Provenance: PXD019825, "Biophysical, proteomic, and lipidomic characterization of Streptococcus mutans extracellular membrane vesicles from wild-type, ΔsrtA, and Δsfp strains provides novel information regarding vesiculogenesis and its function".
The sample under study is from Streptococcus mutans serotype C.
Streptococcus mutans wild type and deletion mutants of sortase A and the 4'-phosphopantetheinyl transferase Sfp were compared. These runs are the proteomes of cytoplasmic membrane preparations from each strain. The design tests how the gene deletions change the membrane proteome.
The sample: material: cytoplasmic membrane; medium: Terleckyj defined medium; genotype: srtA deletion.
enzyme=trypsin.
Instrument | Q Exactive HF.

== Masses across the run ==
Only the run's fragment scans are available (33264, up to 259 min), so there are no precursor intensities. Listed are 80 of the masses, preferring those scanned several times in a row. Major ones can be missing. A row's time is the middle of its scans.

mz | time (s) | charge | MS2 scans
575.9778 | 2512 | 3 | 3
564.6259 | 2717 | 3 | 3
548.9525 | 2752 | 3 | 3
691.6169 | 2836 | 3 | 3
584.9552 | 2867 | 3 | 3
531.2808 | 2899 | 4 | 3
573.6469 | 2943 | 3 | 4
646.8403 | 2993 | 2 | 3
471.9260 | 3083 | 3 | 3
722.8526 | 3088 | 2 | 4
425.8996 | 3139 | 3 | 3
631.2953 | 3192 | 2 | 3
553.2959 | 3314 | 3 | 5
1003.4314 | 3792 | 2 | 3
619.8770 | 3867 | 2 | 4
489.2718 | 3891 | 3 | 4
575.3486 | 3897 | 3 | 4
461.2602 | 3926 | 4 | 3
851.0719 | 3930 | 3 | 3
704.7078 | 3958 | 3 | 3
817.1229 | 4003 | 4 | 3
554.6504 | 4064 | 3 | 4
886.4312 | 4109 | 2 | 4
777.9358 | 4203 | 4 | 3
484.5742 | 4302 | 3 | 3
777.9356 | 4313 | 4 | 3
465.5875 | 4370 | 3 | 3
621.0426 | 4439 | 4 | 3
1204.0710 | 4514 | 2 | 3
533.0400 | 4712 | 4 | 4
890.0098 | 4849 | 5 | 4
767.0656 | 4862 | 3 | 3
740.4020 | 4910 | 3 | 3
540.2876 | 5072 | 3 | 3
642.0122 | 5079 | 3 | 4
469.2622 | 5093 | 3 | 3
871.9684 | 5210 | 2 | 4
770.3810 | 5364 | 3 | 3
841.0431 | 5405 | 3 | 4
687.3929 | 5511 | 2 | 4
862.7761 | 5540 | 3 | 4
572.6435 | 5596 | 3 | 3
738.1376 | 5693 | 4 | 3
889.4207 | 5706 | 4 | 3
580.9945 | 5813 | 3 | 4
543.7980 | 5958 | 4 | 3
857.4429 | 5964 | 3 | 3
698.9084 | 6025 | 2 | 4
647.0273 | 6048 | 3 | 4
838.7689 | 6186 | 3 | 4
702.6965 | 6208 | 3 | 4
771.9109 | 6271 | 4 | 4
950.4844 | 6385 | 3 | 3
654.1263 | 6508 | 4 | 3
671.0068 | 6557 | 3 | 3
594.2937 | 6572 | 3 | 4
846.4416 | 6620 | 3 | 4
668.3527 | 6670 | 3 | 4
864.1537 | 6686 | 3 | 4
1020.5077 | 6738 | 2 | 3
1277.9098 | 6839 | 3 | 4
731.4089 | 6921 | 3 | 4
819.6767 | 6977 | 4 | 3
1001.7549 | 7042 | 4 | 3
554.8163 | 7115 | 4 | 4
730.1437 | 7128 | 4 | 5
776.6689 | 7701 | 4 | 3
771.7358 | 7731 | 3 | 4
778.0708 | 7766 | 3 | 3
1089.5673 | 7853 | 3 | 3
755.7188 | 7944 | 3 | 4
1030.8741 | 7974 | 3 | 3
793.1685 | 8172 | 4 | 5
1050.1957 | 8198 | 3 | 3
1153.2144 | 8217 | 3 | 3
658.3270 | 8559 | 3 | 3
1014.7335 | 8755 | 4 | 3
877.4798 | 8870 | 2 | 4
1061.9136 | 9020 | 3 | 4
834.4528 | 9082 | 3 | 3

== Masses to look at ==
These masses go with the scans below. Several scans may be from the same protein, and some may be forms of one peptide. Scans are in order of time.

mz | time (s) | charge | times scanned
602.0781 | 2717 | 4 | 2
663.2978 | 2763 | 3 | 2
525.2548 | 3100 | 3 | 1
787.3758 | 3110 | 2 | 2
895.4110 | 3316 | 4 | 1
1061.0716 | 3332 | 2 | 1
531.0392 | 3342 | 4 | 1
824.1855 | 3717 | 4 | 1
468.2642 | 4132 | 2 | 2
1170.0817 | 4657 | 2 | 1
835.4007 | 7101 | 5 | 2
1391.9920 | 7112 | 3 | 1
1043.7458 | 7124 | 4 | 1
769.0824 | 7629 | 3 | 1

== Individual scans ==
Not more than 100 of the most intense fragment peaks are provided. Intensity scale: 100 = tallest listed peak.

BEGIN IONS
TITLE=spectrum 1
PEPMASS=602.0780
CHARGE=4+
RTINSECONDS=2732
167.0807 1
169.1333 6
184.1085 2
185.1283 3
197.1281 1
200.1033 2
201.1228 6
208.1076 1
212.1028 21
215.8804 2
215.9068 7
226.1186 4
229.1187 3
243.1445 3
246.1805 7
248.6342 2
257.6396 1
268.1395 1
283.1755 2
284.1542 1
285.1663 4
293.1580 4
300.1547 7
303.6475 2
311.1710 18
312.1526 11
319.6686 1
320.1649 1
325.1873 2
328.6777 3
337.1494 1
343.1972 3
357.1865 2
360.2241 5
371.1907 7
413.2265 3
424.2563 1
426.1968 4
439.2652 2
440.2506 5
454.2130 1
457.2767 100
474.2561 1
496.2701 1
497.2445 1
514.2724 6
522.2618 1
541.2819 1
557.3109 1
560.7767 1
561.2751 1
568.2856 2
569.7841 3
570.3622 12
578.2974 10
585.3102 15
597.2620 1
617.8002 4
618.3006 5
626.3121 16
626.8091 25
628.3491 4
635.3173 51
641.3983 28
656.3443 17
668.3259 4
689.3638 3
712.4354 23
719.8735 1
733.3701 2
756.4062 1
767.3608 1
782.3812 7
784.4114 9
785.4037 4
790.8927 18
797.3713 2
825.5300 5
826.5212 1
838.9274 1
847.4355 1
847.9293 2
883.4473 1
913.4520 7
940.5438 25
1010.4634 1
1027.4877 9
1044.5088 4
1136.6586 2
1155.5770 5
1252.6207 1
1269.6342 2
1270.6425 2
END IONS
Possible peptides:
* QRQTAAQENKNPVDLAAIPNVK (confidence 98%)
From: Glucosyltransferase-S (gtfD, P49331)
Fragment matches: 246.1805 [y_2]; 360.2241 [y_3]; 457.2767 [y_4]; 570.3622 [y_5]; 641.3983 [y_6]; 712.4354 [y_7]; 825.5300 [y_8]; 940.5438 [y_9]; 1136.6586 [y_11]; 285.1663 [b_2]; 413.2265 [b_3]; 514.2724 [b_4]; 257.6396 [b_4^2]; 585.3102 [b_5]; 293.1580 [b_5^2]; 656.3443 [b_6]; 328.6777 [b_6^2]; 784.4114 [b_7]; 913.4520 [b_8]; 1027.4877 [b_9]; 1155.5770 [b_10]; 578.2974 [b_10^2]; 1269.6342 [b_11]; 635.3173 [b_11^2]; 733.3701 [b_13^2]; 790.8927 [b_14^2]; 847.4355 [b_15^2]; 343.1972 [y_3-NH3]; 439.2652 [y_4-H2O]; 440.2506 [y_4-NH3]; 268.1395 [b_2-NH3]; 496.2701 [b_4-H2O]; 497.2445 [b_4-NH3]; 248.6342 [b_4-H2O^2]; 568.2856 [b_5-NH3]; 284.1542 [b_5-H2O^2]; 319.6686 [b_6-H2O^2]; 320.1649 [b_6-NH3^2]; 1010.4634 [b_9-NH3]; 569.7841 [b_10-NH3^2]; 1252.6207 [b_11-NH3]; 626.3121 [b_11-H2O^2]; 626.8091 [b_11-NH3^2]; 782.3812 [b_14-NH3^2]; 838.9274 [b_15-NH3^2]; 628.3491 [a_6]; 756.4062 [a_7]; 169.1333 [PV-CO internal]; 184.1085 [NP-CO internal]; 185.1283 [LA internal]; 197.1281 [PV internal]; 200.1033 [AQ internal]; 201.1228 [DL-CO internal]; 212.1028 [NP internal]; 229.1187 [DL internal]; 243.1445 [NK internal]; 300.1547 [DLA internal]; 311.1710 [NPV internal]; 312.1526 [PVD internal]; 325.1873 [IPN internal]; 357.1865 [NKN internal]; 371.1907 [DLAA internal]; 424.2563 [IPNV internal]; 426.1968 [NPVD internal]; 1270.6425 [b_11 isotope]

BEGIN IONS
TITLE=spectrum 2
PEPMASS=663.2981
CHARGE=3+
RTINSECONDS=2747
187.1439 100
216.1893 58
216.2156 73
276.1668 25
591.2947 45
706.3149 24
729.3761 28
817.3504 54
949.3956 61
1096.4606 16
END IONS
Possible peptides:
* TINGNTQYFDQDGC(+57.02)QVK (confidence 90%)
From: a variant or close relative of Glucosyltransferase-S (gtfD, P49331)
Fragment matches: 591.2947 [y_5]; 706.3149 [y_6]; 949.3956 [y_8]; 1096.4606 [y_9]; 817.3504 [y_7-NH3]; 187.1439 [a_2]

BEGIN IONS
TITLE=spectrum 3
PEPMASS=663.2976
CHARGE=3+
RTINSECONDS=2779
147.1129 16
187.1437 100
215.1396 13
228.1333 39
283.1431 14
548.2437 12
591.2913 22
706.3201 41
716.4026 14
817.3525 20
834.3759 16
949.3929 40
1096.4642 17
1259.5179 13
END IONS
Same precursor as scan 2. Shared peaks include scan 2's y_5, y_6, y_8 and y_9.
Possible peptides:
* TINGNTQYFDQDGC(+57.02)QVK (confidence 99%)
From: a variant or close relative of Glucosyltransferase-S (gtfD, P49331)
Fragment matches: 147.1129 [y_1]; 591.2913 [y_5]; 706.3201 [y_6]; 834.3759 [y_7]; 949.3929 [y_8]; 1096.4642 [y_9]; 1259.5179 [y_10]; 215.1396 [b_2]; 817.3525 [y_7-NH3]; 187.1437 [a_2]; 228.1333 [IN internal]

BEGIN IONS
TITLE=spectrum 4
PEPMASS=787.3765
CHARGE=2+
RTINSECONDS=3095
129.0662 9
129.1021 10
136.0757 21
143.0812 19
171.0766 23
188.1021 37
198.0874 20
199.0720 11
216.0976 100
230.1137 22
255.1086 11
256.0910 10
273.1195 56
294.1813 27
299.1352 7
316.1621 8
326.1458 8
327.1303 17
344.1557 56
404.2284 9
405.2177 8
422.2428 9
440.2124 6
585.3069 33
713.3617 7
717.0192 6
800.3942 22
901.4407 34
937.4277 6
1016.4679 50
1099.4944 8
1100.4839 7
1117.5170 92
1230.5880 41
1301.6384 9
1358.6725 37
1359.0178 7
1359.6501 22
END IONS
Possible peptides:
* NTGALTDTSQYQFK (confidence 99%)
From: Glucosyltransferase-S (gtfD, P49331)
Fragment matches: 294.1813 [y_2]; 422.2428 [y_3]; 585.3069 [y_4]; 713.3617 [y_5]; 800.3942 [y_6]; 901.4407 [y_7]; 1016.4679 [y_8]; 1117.5170 [y_9]; 1301.6384 [y_11]; 216.0976 [b_2]; 273.1195 [b_3]; 344.1557 [b_4]; 129.1021 [y_1-H2O]; 404.2284 [y_3-H2O]; 405.2177 [y_3-NH3]; 1100.4839 [y_9-NH3]; 198.0874 [b_2-H2O]; 199.0720 [b_2-NH3]; 255.1086 [b_3-H2O]; 256.0910 [b_3-NH3]; 326.1458 [b_4-H2O]; 327.1303 [b_4-NH3]; 440.2124 [b_5-NH3]; 188.1021 [a_2]; 316.1621 [a_4]; 129.0662 [GA internal]; 230.1137 [TGA internal]; 136.0757 [imm(Y)]

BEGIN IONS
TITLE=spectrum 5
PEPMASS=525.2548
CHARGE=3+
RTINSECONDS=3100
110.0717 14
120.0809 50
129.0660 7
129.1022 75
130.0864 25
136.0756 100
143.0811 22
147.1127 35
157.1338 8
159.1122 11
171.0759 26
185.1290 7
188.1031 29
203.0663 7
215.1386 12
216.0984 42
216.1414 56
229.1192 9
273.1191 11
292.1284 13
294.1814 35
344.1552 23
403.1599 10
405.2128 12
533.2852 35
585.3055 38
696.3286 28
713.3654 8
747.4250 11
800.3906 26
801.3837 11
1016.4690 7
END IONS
The same neutral mass as scan 4, at another charge and at about the same time. The peaks in common include scan 4's b_2, b_3, b_4, y_2, y_4, y_5, y_6 and y_8.
Possible peptides:
* NTGALTDTSQYQFK (confidence 99%)
From: Glucosyltransferase-S (gtfD, P49331)
Fragment matches: 147.1127 [y_1]; 294.1814 [y_2]; 585.3055 [y_4]; 713.3654 [y_5]; 800.3906 [y_6]; 1016.4690 [y_8]; 216.0984 [b_2]; 273.1191 [b_3]; 344.1552 [b_4]; 129.1022 [y_1-H2O]; 130.0864 [y_1-NH3]; 405.2128 [y_3-NH3]; 696.3286 [y_5-NH3]; 188.1031 [a_2]; 129.0660 [GA internal]; 157.1338 [AL-CO internal]; 185.1290 [AL internal]; 215.1386 [LT internal]; 292.1284 [QY internal]; 120.0809 [imm(F)]; 136.0756 [imm(Y)]

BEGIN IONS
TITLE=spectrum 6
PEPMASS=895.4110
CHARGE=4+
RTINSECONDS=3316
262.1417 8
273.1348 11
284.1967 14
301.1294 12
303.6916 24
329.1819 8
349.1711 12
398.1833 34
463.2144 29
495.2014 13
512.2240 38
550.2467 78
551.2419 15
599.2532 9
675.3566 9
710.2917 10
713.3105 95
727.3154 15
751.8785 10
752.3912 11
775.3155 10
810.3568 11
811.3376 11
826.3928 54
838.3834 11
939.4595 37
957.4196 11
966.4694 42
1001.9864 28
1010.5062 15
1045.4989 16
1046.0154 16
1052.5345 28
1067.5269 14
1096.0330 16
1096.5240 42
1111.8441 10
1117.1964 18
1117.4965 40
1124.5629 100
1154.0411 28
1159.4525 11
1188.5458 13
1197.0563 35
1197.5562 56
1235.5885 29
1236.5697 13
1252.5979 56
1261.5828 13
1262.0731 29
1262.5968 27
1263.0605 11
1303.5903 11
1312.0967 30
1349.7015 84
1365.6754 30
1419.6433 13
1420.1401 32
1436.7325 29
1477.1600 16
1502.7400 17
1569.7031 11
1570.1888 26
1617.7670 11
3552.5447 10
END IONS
Possible peptides:
* TQPNWNSQTESDTSAGEKDHLQGGALLYSNSDK (confidence 99%)
From: Glucosyltransferase-S (gtfD, P49331)
Fragment matches: 262.1417 [y_2]; 349.1711 [y_3]; 463.2144 [y_4]; 550.2467 [y_5]; 713.3105 [y_6]; 826.3928 [y_7]; 939.4595 [y_8]; 1010.5062 [y_9]; 1067.5269 [y_10]; 1124.5629 [y_11]; 1252.5979 [y_12]; 1365.6754 [y_13]; 1502.7400 [y_14]; 751.8785 [y_14^2]; 1617.7670 [y_15]; 966.4694 [y_18^2]; 1001.9864 [y_19^2]; 1045.4989 [y_20^2]; 1096.0330 [y_21^2]; 1197.0563 [y_23^2]; 1261.5828 [y_24^2]; 1312.0967 [y_25^2]; 1419.6433 [y_27^2]; 1569.7031 [y_29^2]; 1117.1964 [y_31^3]; 1235.5885 [y_12-NH3]; 1188.5458 [y_23-NH3^2]; 1303.5903 [y_25-NH3^2]; 810.3568 [b_7-H2O]; 811.3376 [b_7-NH3]; 273.1348 [NW-CO internal]; 301.1294 [NW internal]; 512.2240 [PNWN internal]; 599.2532 [PNWNS internal]; 727.3154 [PNWNSQ internal]; 1197.5562 [y_23^2 isotope]; 1420.1401 [y_27^2 isotope]

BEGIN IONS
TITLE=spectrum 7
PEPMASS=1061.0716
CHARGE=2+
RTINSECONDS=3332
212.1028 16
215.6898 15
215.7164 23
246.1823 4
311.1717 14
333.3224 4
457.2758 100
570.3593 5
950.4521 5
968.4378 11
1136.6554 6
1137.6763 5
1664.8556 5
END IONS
Compared with scan 1, the neutral mass is about 284.15 Da lighter. The peaks in common include that scan's y_2, y_4, y_5 and y_11.
Possible peptides:
* QTAAQENKNPVDLAAIPNVK (confidence 60%)
From: Glucosyltransferase-S (gtfD, P49331), if the peptide is right
Fragment matches: 246.1823 [y_2]; 457.2758 [y_4]; 570.3593 [y_5]; 1136.6554 [y_11]; 1664.8556 [b_16]; 212.1028 [b_2-H2O]; 968.4378 [b_9-NH3]; 311.1717 [NPV internal]

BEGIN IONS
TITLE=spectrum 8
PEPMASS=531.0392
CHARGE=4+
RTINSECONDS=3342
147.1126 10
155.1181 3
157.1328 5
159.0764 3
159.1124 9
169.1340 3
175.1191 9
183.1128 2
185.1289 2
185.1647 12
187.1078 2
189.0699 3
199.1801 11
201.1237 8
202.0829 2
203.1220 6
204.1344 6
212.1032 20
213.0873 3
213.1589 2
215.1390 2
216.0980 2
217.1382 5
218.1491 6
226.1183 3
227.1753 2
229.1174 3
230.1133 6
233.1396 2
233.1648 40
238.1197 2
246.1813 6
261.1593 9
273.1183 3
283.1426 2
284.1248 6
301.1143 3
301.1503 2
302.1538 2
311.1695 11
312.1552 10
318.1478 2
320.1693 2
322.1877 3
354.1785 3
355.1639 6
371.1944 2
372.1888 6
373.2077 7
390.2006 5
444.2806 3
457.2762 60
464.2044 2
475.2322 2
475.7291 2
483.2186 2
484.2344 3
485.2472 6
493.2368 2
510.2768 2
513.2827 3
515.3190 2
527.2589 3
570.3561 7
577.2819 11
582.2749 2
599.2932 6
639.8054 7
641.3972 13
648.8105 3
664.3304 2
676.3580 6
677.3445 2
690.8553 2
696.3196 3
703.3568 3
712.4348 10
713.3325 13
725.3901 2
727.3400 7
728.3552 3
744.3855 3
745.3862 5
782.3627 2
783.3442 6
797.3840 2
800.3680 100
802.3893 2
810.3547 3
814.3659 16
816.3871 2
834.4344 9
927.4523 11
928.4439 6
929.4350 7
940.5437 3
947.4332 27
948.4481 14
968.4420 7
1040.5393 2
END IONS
Relative to scan 1, this peptide measures about 284.16 Da lighter. Recurring here: that scan's y_2, y_4, y_5, y_6, y_7 and y_9. Moved by the same mass, divided by the ion's charge: scan 1's b_4 to 230.1133 (b_2 here), b_5 to 301.1503 (b_3 here), b_6 to 372.1888 (b_4 here), b_11^2 to 493.2368 (b_9^2 here), b_14^2 to 648.8105 (b_12^2 here).
Possible peptides:
* QTAAQENKNPVDLAAIPNVK (confidence 99%)
From: Glucosyltransferase-S (gtfD, P49331)
Fragment matches: 147.1126 [y_1]; 246.1813 [y_2]; 457.2762 [y_4]; 570.3561 [y_5]; 641.3972 [y_6]; 712.4348 [y_7]; 940.5437 [y_9]; 230.1133 [b_2]; 301.1503 [b_3]; 372.1888 [b_4]; 493.2368 [b_9^2]; 648.8105 [b_12^2]; 212.1032 [b_2-H2O]; 213.0873 [b_2-NH3]; 283.1426 [b_3-H2O]; 284.1248 [b_3-NH3]; 354.1785 [b_4-H2O]; 355.1639 [b_4-NH3]; 483.2186 [b_5-NH3]; 968.4420 [b_9-NH3]; 484.2344 [b_9-H2O^2]; 639.8054 [b_12-H2O^2]; 311.1695 [NPV internal]; 312.1552 [PVD internal]; 371.1944 [DLAA internal]
Probable second peptide in the scan: LFSNNYFR/2 at m/z 530.76, with 175.1191 [y_1]; 261.1593 [b_2]; 322.1877 [y_2]; 485.2472 [y_3]; 599.2932 [y_4]; 713.3325 [y_5]; 800.3680 [y_6]; 947.4332 [y_7]

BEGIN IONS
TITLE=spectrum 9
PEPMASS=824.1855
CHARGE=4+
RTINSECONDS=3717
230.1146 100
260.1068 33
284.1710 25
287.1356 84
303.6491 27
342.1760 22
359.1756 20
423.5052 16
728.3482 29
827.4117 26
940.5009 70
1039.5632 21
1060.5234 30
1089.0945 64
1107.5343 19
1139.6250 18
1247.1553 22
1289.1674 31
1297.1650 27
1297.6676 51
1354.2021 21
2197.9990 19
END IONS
Possible peptides:
* TQGMAVITSNNPSLKLNQNDKVIVNMGAAHK (confidence 90%)
From: a variant or close relative of Glucosyltransferase-S (gtfD, P49331)
Fragment matches: 284.1710 [y_2]; 728.3482 [y_7]; 827.4117 [y_8]; 940.5009 [y_9]; 1039.5632 [y_10]; 1089.0945 [y_20^2]; 1297.1650 [y_24^2]; 230.1146 [b_2]; 287.1356 [b_3]; 260.1068 [GMA internal]; 359.1756 [GMAV internal]; 1297.6676 [y_24^2 isotope]

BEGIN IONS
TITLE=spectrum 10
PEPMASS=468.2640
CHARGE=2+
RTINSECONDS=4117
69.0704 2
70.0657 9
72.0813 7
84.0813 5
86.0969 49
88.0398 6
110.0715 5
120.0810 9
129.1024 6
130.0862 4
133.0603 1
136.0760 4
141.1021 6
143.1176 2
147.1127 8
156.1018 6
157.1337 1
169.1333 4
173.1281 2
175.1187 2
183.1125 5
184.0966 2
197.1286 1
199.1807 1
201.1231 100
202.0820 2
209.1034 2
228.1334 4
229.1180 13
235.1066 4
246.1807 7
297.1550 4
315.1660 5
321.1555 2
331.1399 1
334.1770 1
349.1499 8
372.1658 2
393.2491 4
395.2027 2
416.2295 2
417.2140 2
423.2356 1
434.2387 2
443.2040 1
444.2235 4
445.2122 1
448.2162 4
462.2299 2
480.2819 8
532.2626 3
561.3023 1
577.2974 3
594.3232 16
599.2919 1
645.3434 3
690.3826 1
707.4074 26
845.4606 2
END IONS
Possible peptides:
* DIINSFVK (confidence 99%)
From: Glucosyltransferase-S (gtfD, P49331)
Fragment matches: 147.1127 [y_1]; 246.1807 [y_2]; 393.2491 [y_3]; 480.2819 [y_4]; 594.3232 [y_5]; 707.4074 [y_6]; 229.1180 [b_2]; 129.1024 [y_1-H2O]; 130.0862 [y_1-NH3]; 577.2974 [y_5-NH3]; 690.3826 [y_6-NH3]; 88.0398 [a_1]; 201.1231 [a_2]; 202.0820 [NS internal]; 228.1334 [IN internal]; 297.1550 [INS-H2O internal]; 315.1660 [INS internal]; 331.1399 [NSF-H2O internal]; 334.1770 [SFV internal]; 349.1499 [NSF internal]; 448.2162 [NSFV internal]; 72.0813 [imm(V)]; 84.0813 [imm(K-NH3)]; 86.0969 [imm(L/I)]; 120.0810 [imm(F)]
Probable second peptide in the scan: YAHAVGLDPVSIIHGYR/4 at m/z 467.75, with 175.1187 [y_1]; 235.1066 [b_2]; 372.1658 [b_3]; 395.2027 [y_3]; 443.2040 [b_4]; 532.2626 [y_4]; 599.2919 [b_6]; 645.3434 [y_5]; 845.4606 [y_7]

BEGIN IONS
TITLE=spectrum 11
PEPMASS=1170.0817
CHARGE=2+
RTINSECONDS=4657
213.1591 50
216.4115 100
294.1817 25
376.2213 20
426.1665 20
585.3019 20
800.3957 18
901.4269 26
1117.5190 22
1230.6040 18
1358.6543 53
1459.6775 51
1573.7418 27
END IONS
Against scan 5, the neutral mass is about 765.41 Da heavier. Recurring here: that scan's y_2, y_4 and y_6.
Possible peptides:
* VLYFDKNTGALTDTSQYQFK (confidence 99%)
From: Glucosyltransferase-S (gtfD, P49331)
Fragment matches: 294.1817 [y_2]; 585.3019 [y_4]; 800.3957 [y_6]; 901.4269 [y_7]; 1117.5190 [y_9]; 1230.6040 [y_10]; 1358.6543 [y_12]; 1459.6775 [y_13]; 1573.7418 [y_14]; 213.1591 [b_2]; 376.2213 [b_3]; 426.1665 [YFD internal]

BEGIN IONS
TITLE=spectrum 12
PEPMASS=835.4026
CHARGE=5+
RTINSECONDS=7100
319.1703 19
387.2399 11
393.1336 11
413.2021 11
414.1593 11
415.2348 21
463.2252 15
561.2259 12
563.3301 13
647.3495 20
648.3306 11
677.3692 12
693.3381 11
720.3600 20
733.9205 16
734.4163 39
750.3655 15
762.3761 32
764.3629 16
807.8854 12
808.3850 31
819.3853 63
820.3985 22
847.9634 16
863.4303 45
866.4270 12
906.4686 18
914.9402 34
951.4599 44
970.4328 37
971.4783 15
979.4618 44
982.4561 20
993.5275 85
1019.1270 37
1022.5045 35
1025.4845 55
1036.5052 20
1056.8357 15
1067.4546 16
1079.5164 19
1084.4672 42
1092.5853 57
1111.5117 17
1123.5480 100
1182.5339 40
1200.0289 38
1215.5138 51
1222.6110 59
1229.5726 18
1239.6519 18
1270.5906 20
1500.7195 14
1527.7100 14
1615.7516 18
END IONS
Possible peptides:
* LNNDYTPHNQIVNFENTSLETIDNYVTADSWYRPK via the M+1 peak (confidence 65%)
* LN(+0.98)NDYTPHNQIVNFENTSLETIDNYVTADSWYRPK (confidence 5%)
A deamidated peptide is hard to tell from a heavier isotope of the unmodified one.
From: Glucosyltransferase-S (gtfD, P49331), if the peptide is right
Fragment matches, assuming the first: 563.3301 [y_4]; 951.4599 [y_7]; 1022.5045 [y_8]; 1123.5480 [y_9]; 1222.6110 [y_10]; 693.3381 [y_11^2]; 750.3655 [y_12^2]; 807.8854 [y_13^2]; 914.9402 [y_15^2]; 979.4618 [y_16^2]; 1079.5164 [y_18^2]; 762.3761 [b_13^2]; 1270.5906 [b_22-H2O^2]; 808.3850 [y_13^2 isotope]

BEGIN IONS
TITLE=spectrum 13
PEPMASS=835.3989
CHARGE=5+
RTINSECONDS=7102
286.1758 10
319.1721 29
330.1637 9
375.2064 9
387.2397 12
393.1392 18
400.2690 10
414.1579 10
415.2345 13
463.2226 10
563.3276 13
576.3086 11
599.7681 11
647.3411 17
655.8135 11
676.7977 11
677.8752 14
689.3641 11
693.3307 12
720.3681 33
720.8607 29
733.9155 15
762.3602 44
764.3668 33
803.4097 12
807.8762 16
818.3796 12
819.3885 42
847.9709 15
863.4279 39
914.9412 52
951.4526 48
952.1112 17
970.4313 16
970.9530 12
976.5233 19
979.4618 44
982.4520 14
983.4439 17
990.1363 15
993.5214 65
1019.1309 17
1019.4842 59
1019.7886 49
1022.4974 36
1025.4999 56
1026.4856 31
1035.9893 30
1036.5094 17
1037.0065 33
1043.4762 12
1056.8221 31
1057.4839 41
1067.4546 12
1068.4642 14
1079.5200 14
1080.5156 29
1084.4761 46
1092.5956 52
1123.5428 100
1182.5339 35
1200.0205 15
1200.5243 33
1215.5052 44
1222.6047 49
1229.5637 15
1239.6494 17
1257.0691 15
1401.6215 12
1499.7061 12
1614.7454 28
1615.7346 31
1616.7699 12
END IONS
Possible peptides:
* LNNDYTPHNQIVNFENTSLETIDNYVTADSWYRPK via the M+1 peak (confidence 80%)
* LNNDYTPHNQIVNFEN(+0.98)TSLETIDNYVTADSWYRPK (confidence 5%)
A deamidated peptide is hard to tell from a heavier isotope of the unmodified one.
From: Glucosyltransferase-S (gtfD, P49331)
Fragment matches, assuming the first: 400.2690 [y_3]; 563.3276 [y_4]; 375.2064 [y_5^2]; 951.4526 [y_7]; 1022.4974 [y_8]; 1123.5428 [y_9]; 1222.6047 [y_10]; 1499.7061 [y_12]; 1614.7454 [y_13]; 807.8762 [y_13^2]; 914.9412 [y_15^2]; 979.4618 [y_16^2]; 1079.5200 [y_18^2]; 655.8135 [b_11^2]; 762.3602 [b_13^2]; 970.9530 [y_16-NH3^2]; 330.1637 [SLE internal]; 393.1392 [NDY internal]; 689.3641 [PHNQIV internal]

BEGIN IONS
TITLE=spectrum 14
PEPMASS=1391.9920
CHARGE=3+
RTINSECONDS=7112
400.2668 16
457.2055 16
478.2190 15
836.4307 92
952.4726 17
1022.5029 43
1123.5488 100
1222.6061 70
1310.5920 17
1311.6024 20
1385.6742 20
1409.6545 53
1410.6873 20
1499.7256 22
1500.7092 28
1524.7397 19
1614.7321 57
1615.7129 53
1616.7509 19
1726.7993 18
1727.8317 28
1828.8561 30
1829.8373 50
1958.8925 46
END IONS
Possible peptides:
* LNNDYTPHNQIVNFENTSLETIDN(+0.98)YVTADSWYRPK via the M+1 peak (confidence 25%)
* LNNDYTPHNQIVNFENTSLETIDNYVTADSWYRPK via the M+2 peak (confidence 25%)
* LNNDYTPHNQIVNFEN(+0.98)TSLETIDNYVTADSWYRPK via the M+1 peak (confidence 20%)
* LNNDYTPHNQIVN(+0.98)FENTSLETIDNYVTADSWYRPK via the M+1 peak (confidence 10%)
A deamidated peptide is hard to tell from a heavier isotope of the unmodified one.
From: Glucosyltransferase-S (gtfD, P49331)
Fragment matches, assuming the first: 400.2668 [y_3]; 836.4307 [y_6]; 1022.5029 [y_8]; 1123.5488 [y_9]; 1222.6061 [y_10]; 1385.6742 [y_11]; 1500.7092 [y_12]; 1615.7129 [y_13]; 1829.8373 [y_15]; 1958.8925 [y_16]; 1726.7993 [y_29^2]; 457.2055 [b_4]; 478.2190 [b_8^2]; 1310.5920 [b_11]; 1409.6545 [b_12]; 1311.6024 [b_11 isotope]

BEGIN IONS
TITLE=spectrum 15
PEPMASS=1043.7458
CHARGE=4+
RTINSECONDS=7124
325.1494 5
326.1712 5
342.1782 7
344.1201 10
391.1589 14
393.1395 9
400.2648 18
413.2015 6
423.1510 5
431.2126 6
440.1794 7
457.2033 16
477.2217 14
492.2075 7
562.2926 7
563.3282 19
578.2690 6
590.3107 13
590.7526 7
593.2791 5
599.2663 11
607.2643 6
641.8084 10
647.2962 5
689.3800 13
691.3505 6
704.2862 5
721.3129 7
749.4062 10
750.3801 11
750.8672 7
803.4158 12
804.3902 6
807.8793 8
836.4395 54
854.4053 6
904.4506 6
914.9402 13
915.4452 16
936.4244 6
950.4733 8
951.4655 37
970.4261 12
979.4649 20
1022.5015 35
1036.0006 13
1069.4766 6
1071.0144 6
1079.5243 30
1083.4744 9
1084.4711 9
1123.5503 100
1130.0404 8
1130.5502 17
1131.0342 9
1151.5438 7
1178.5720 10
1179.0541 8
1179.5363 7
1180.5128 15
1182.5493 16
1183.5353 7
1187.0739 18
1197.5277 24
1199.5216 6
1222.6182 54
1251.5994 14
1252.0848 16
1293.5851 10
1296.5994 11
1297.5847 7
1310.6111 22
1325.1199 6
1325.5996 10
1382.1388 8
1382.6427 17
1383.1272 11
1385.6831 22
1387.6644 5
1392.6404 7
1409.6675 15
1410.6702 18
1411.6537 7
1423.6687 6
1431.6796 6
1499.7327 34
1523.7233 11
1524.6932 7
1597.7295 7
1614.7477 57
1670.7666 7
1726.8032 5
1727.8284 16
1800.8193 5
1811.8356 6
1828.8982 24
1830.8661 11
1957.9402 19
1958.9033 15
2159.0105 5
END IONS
Possible peptides:
* LNNDYTPHNQIVNFENTSLETIDNYVTADSWYRPK (confidence 99%)
From: Glucosyltransferase-S (gtfD, P49331)
Fragment matches: 400.2648 [y_3]; 563.3282 [y_4]; 749.4062 [y_5]; 836.4395 [y_6]; 951.4655 [y_7]; 1022.5015 [y_8]; 1123.5503 [y_9]; 1222.6182 [y_10]; 1385.6831 [y_11]; 1499.7327 [y_12]; 1614.7477 [y_13]; 807.8793 [y_13^2]; 1727.8284 [y_14]; 1828.8982 [y_15]; 914.9402 [y_15^2]; 1957.9402 [y_16]; 979.4649 [y_16^2]; 1036.0006 [y_17^2]; 1079.5243 [y_18^2]; 1130.0404 [y_19^2]; 1187.0739 [y_20^2]; 1251.5994 [y_21^2]; 1325.1199 [y_22^2]; 1382.1388 [y_23^2]; 1431.6796 [y_24^2]; 342.1782 [b_3]; 457.2033 [b_4]; 721.3129 [b_6]; 1069.4766 [b_9]; 1197.5277 [b_10]; 599.2663 [b_10^2]; 1310.6111 [b_11]; 1409.6675 [b_12]; 1523.7233 [b_13]; 1670.7666 [b_14]; 1597.7295 [y_13-NH3]; 1811.8356 [y_15-NH3]; 1071.0144 [y_18-NH3^2]; 325.1494 [b_3-NH3]; 440.1794 [b_4-NH3]; 704.2862 [b_6-NH3]; 1180.5128 [b_10-NH3]; 590.7526 [b_10-NH3^2]; 1293.5851 [b_11-NH3]; 647.2962 [b_11-NH3^2]; 1392.6404 [b_12-NH3]; 344.1201 [NND internal]; 391.1589 [NFE internal]; 393.1395 [NDY internal]; 431.2126 [TSLE internal]; 477.2217 [PHNQ internal]; 492.2075 [FENT internal]; 593.2791 [SWYR internal]; 915.4452 [y_15^2 isotope]; 1130.5502 [y_19^2 isotope]; 1382.6427 [y_23^2 isotope]; 1410.6702 [b_12 isotope]

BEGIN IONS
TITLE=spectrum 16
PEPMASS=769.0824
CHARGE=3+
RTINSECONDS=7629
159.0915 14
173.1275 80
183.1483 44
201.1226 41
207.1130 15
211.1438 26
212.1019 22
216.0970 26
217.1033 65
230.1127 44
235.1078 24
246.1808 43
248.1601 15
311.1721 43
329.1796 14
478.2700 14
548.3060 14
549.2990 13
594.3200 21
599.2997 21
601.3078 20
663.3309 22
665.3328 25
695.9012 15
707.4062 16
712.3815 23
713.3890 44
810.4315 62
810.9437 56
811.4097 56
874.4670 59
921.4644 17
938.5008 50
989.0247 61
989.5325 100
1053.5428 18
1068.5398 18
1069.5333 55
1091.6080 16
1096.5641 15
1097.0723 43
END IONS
Relative to scan 10, this peptide measures about 1369.71 Da heavier. Recurring here: scan 10's y_2, y_5 and y_6.
Possible peptides:
* ISQTQQTQWLRDIINSFVK (confidence 99%)
From: Glucosyltransferase-S (gtfD, P49331)
Fragment matches: 246.1808 [y_2]; 594.3200 [y_5]; 707.4062 [y_6]; 1091.6080 [y_9]; 695.9012 [y_11^2]; 810.4315 [y_13^2]; 874.4670 [y_14^2]; 938.5008 [y_15^2]; 989.0247 [y_16^2]; 1096.5641 [y_18^2]; 201.1226 [b_2]; 329.1796 [b_3]; 311.1721 [b_3-H2O]; 173.1275 [a_2]; 159.0915 [imm(W)]; 989.5325 [y_16^2 isotope]

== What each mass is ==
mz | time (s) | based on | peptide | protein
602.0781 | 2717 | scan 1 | QRQTAAQENKNPVDLAAIPNVK | gtfD
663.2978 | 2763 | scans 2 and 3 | TINGNTQYFDQDGC(+57.02)QVK | a variant or close relative of gtfD
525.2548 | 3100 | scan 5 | NTGALTDTSQYQFK | gtfD
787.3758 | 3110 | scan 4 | NTGALTDTSQYQFK | gtfD
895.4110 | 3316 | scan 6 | TQPNWNSQTESDTSAGEKDHLQGGALLYSNSDK | gtfD
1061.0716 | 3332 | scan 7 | QTAAQENKNPVDLAAIPNVK (uncertain) | gtfD, if the peptide is right
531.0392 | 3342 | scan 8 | QTAAQENKNPVDLAAIPNVK | gtfD
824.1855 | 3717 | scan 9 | TQGMAVITSNNPSLKLNQNDKVIVNMGAAHK | a variant or close relative of gtfD
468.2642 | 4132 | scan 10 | DIINSFVK | gtfD
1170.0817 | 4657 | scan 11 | VLYFDKNTGALTDTSQYQFK | gtfD
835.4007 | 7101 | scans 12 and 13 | LNNDYTPHNQIVNFENTSLETIDNYVTADSWYRPK via the M+1 peak (uncertain) | gtfD
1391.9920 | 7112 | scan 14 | LNNDYTPHNQIVNFENTSLETIDN(+0.98)YVTADSWYRPK via the M+1 peak (uncertain) | gtfD
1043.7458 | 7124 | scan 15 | LNNDYTPHNQIVNFENTSLETIDNYVTADSWYRPK | gtfD
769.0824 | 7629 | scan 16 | ISQTQQTQWLRDIINSFVK | gtfD

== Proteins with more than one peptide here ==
- Scans 1, 2, 3, 4, 5, 6, 8, 9, 10, 11, 13, 14, 15 and 16: 10 peptides of Glucosyltransferase-S (gtfD, P49331) or of its close relatives. Scans 7 and 12 may belong here too.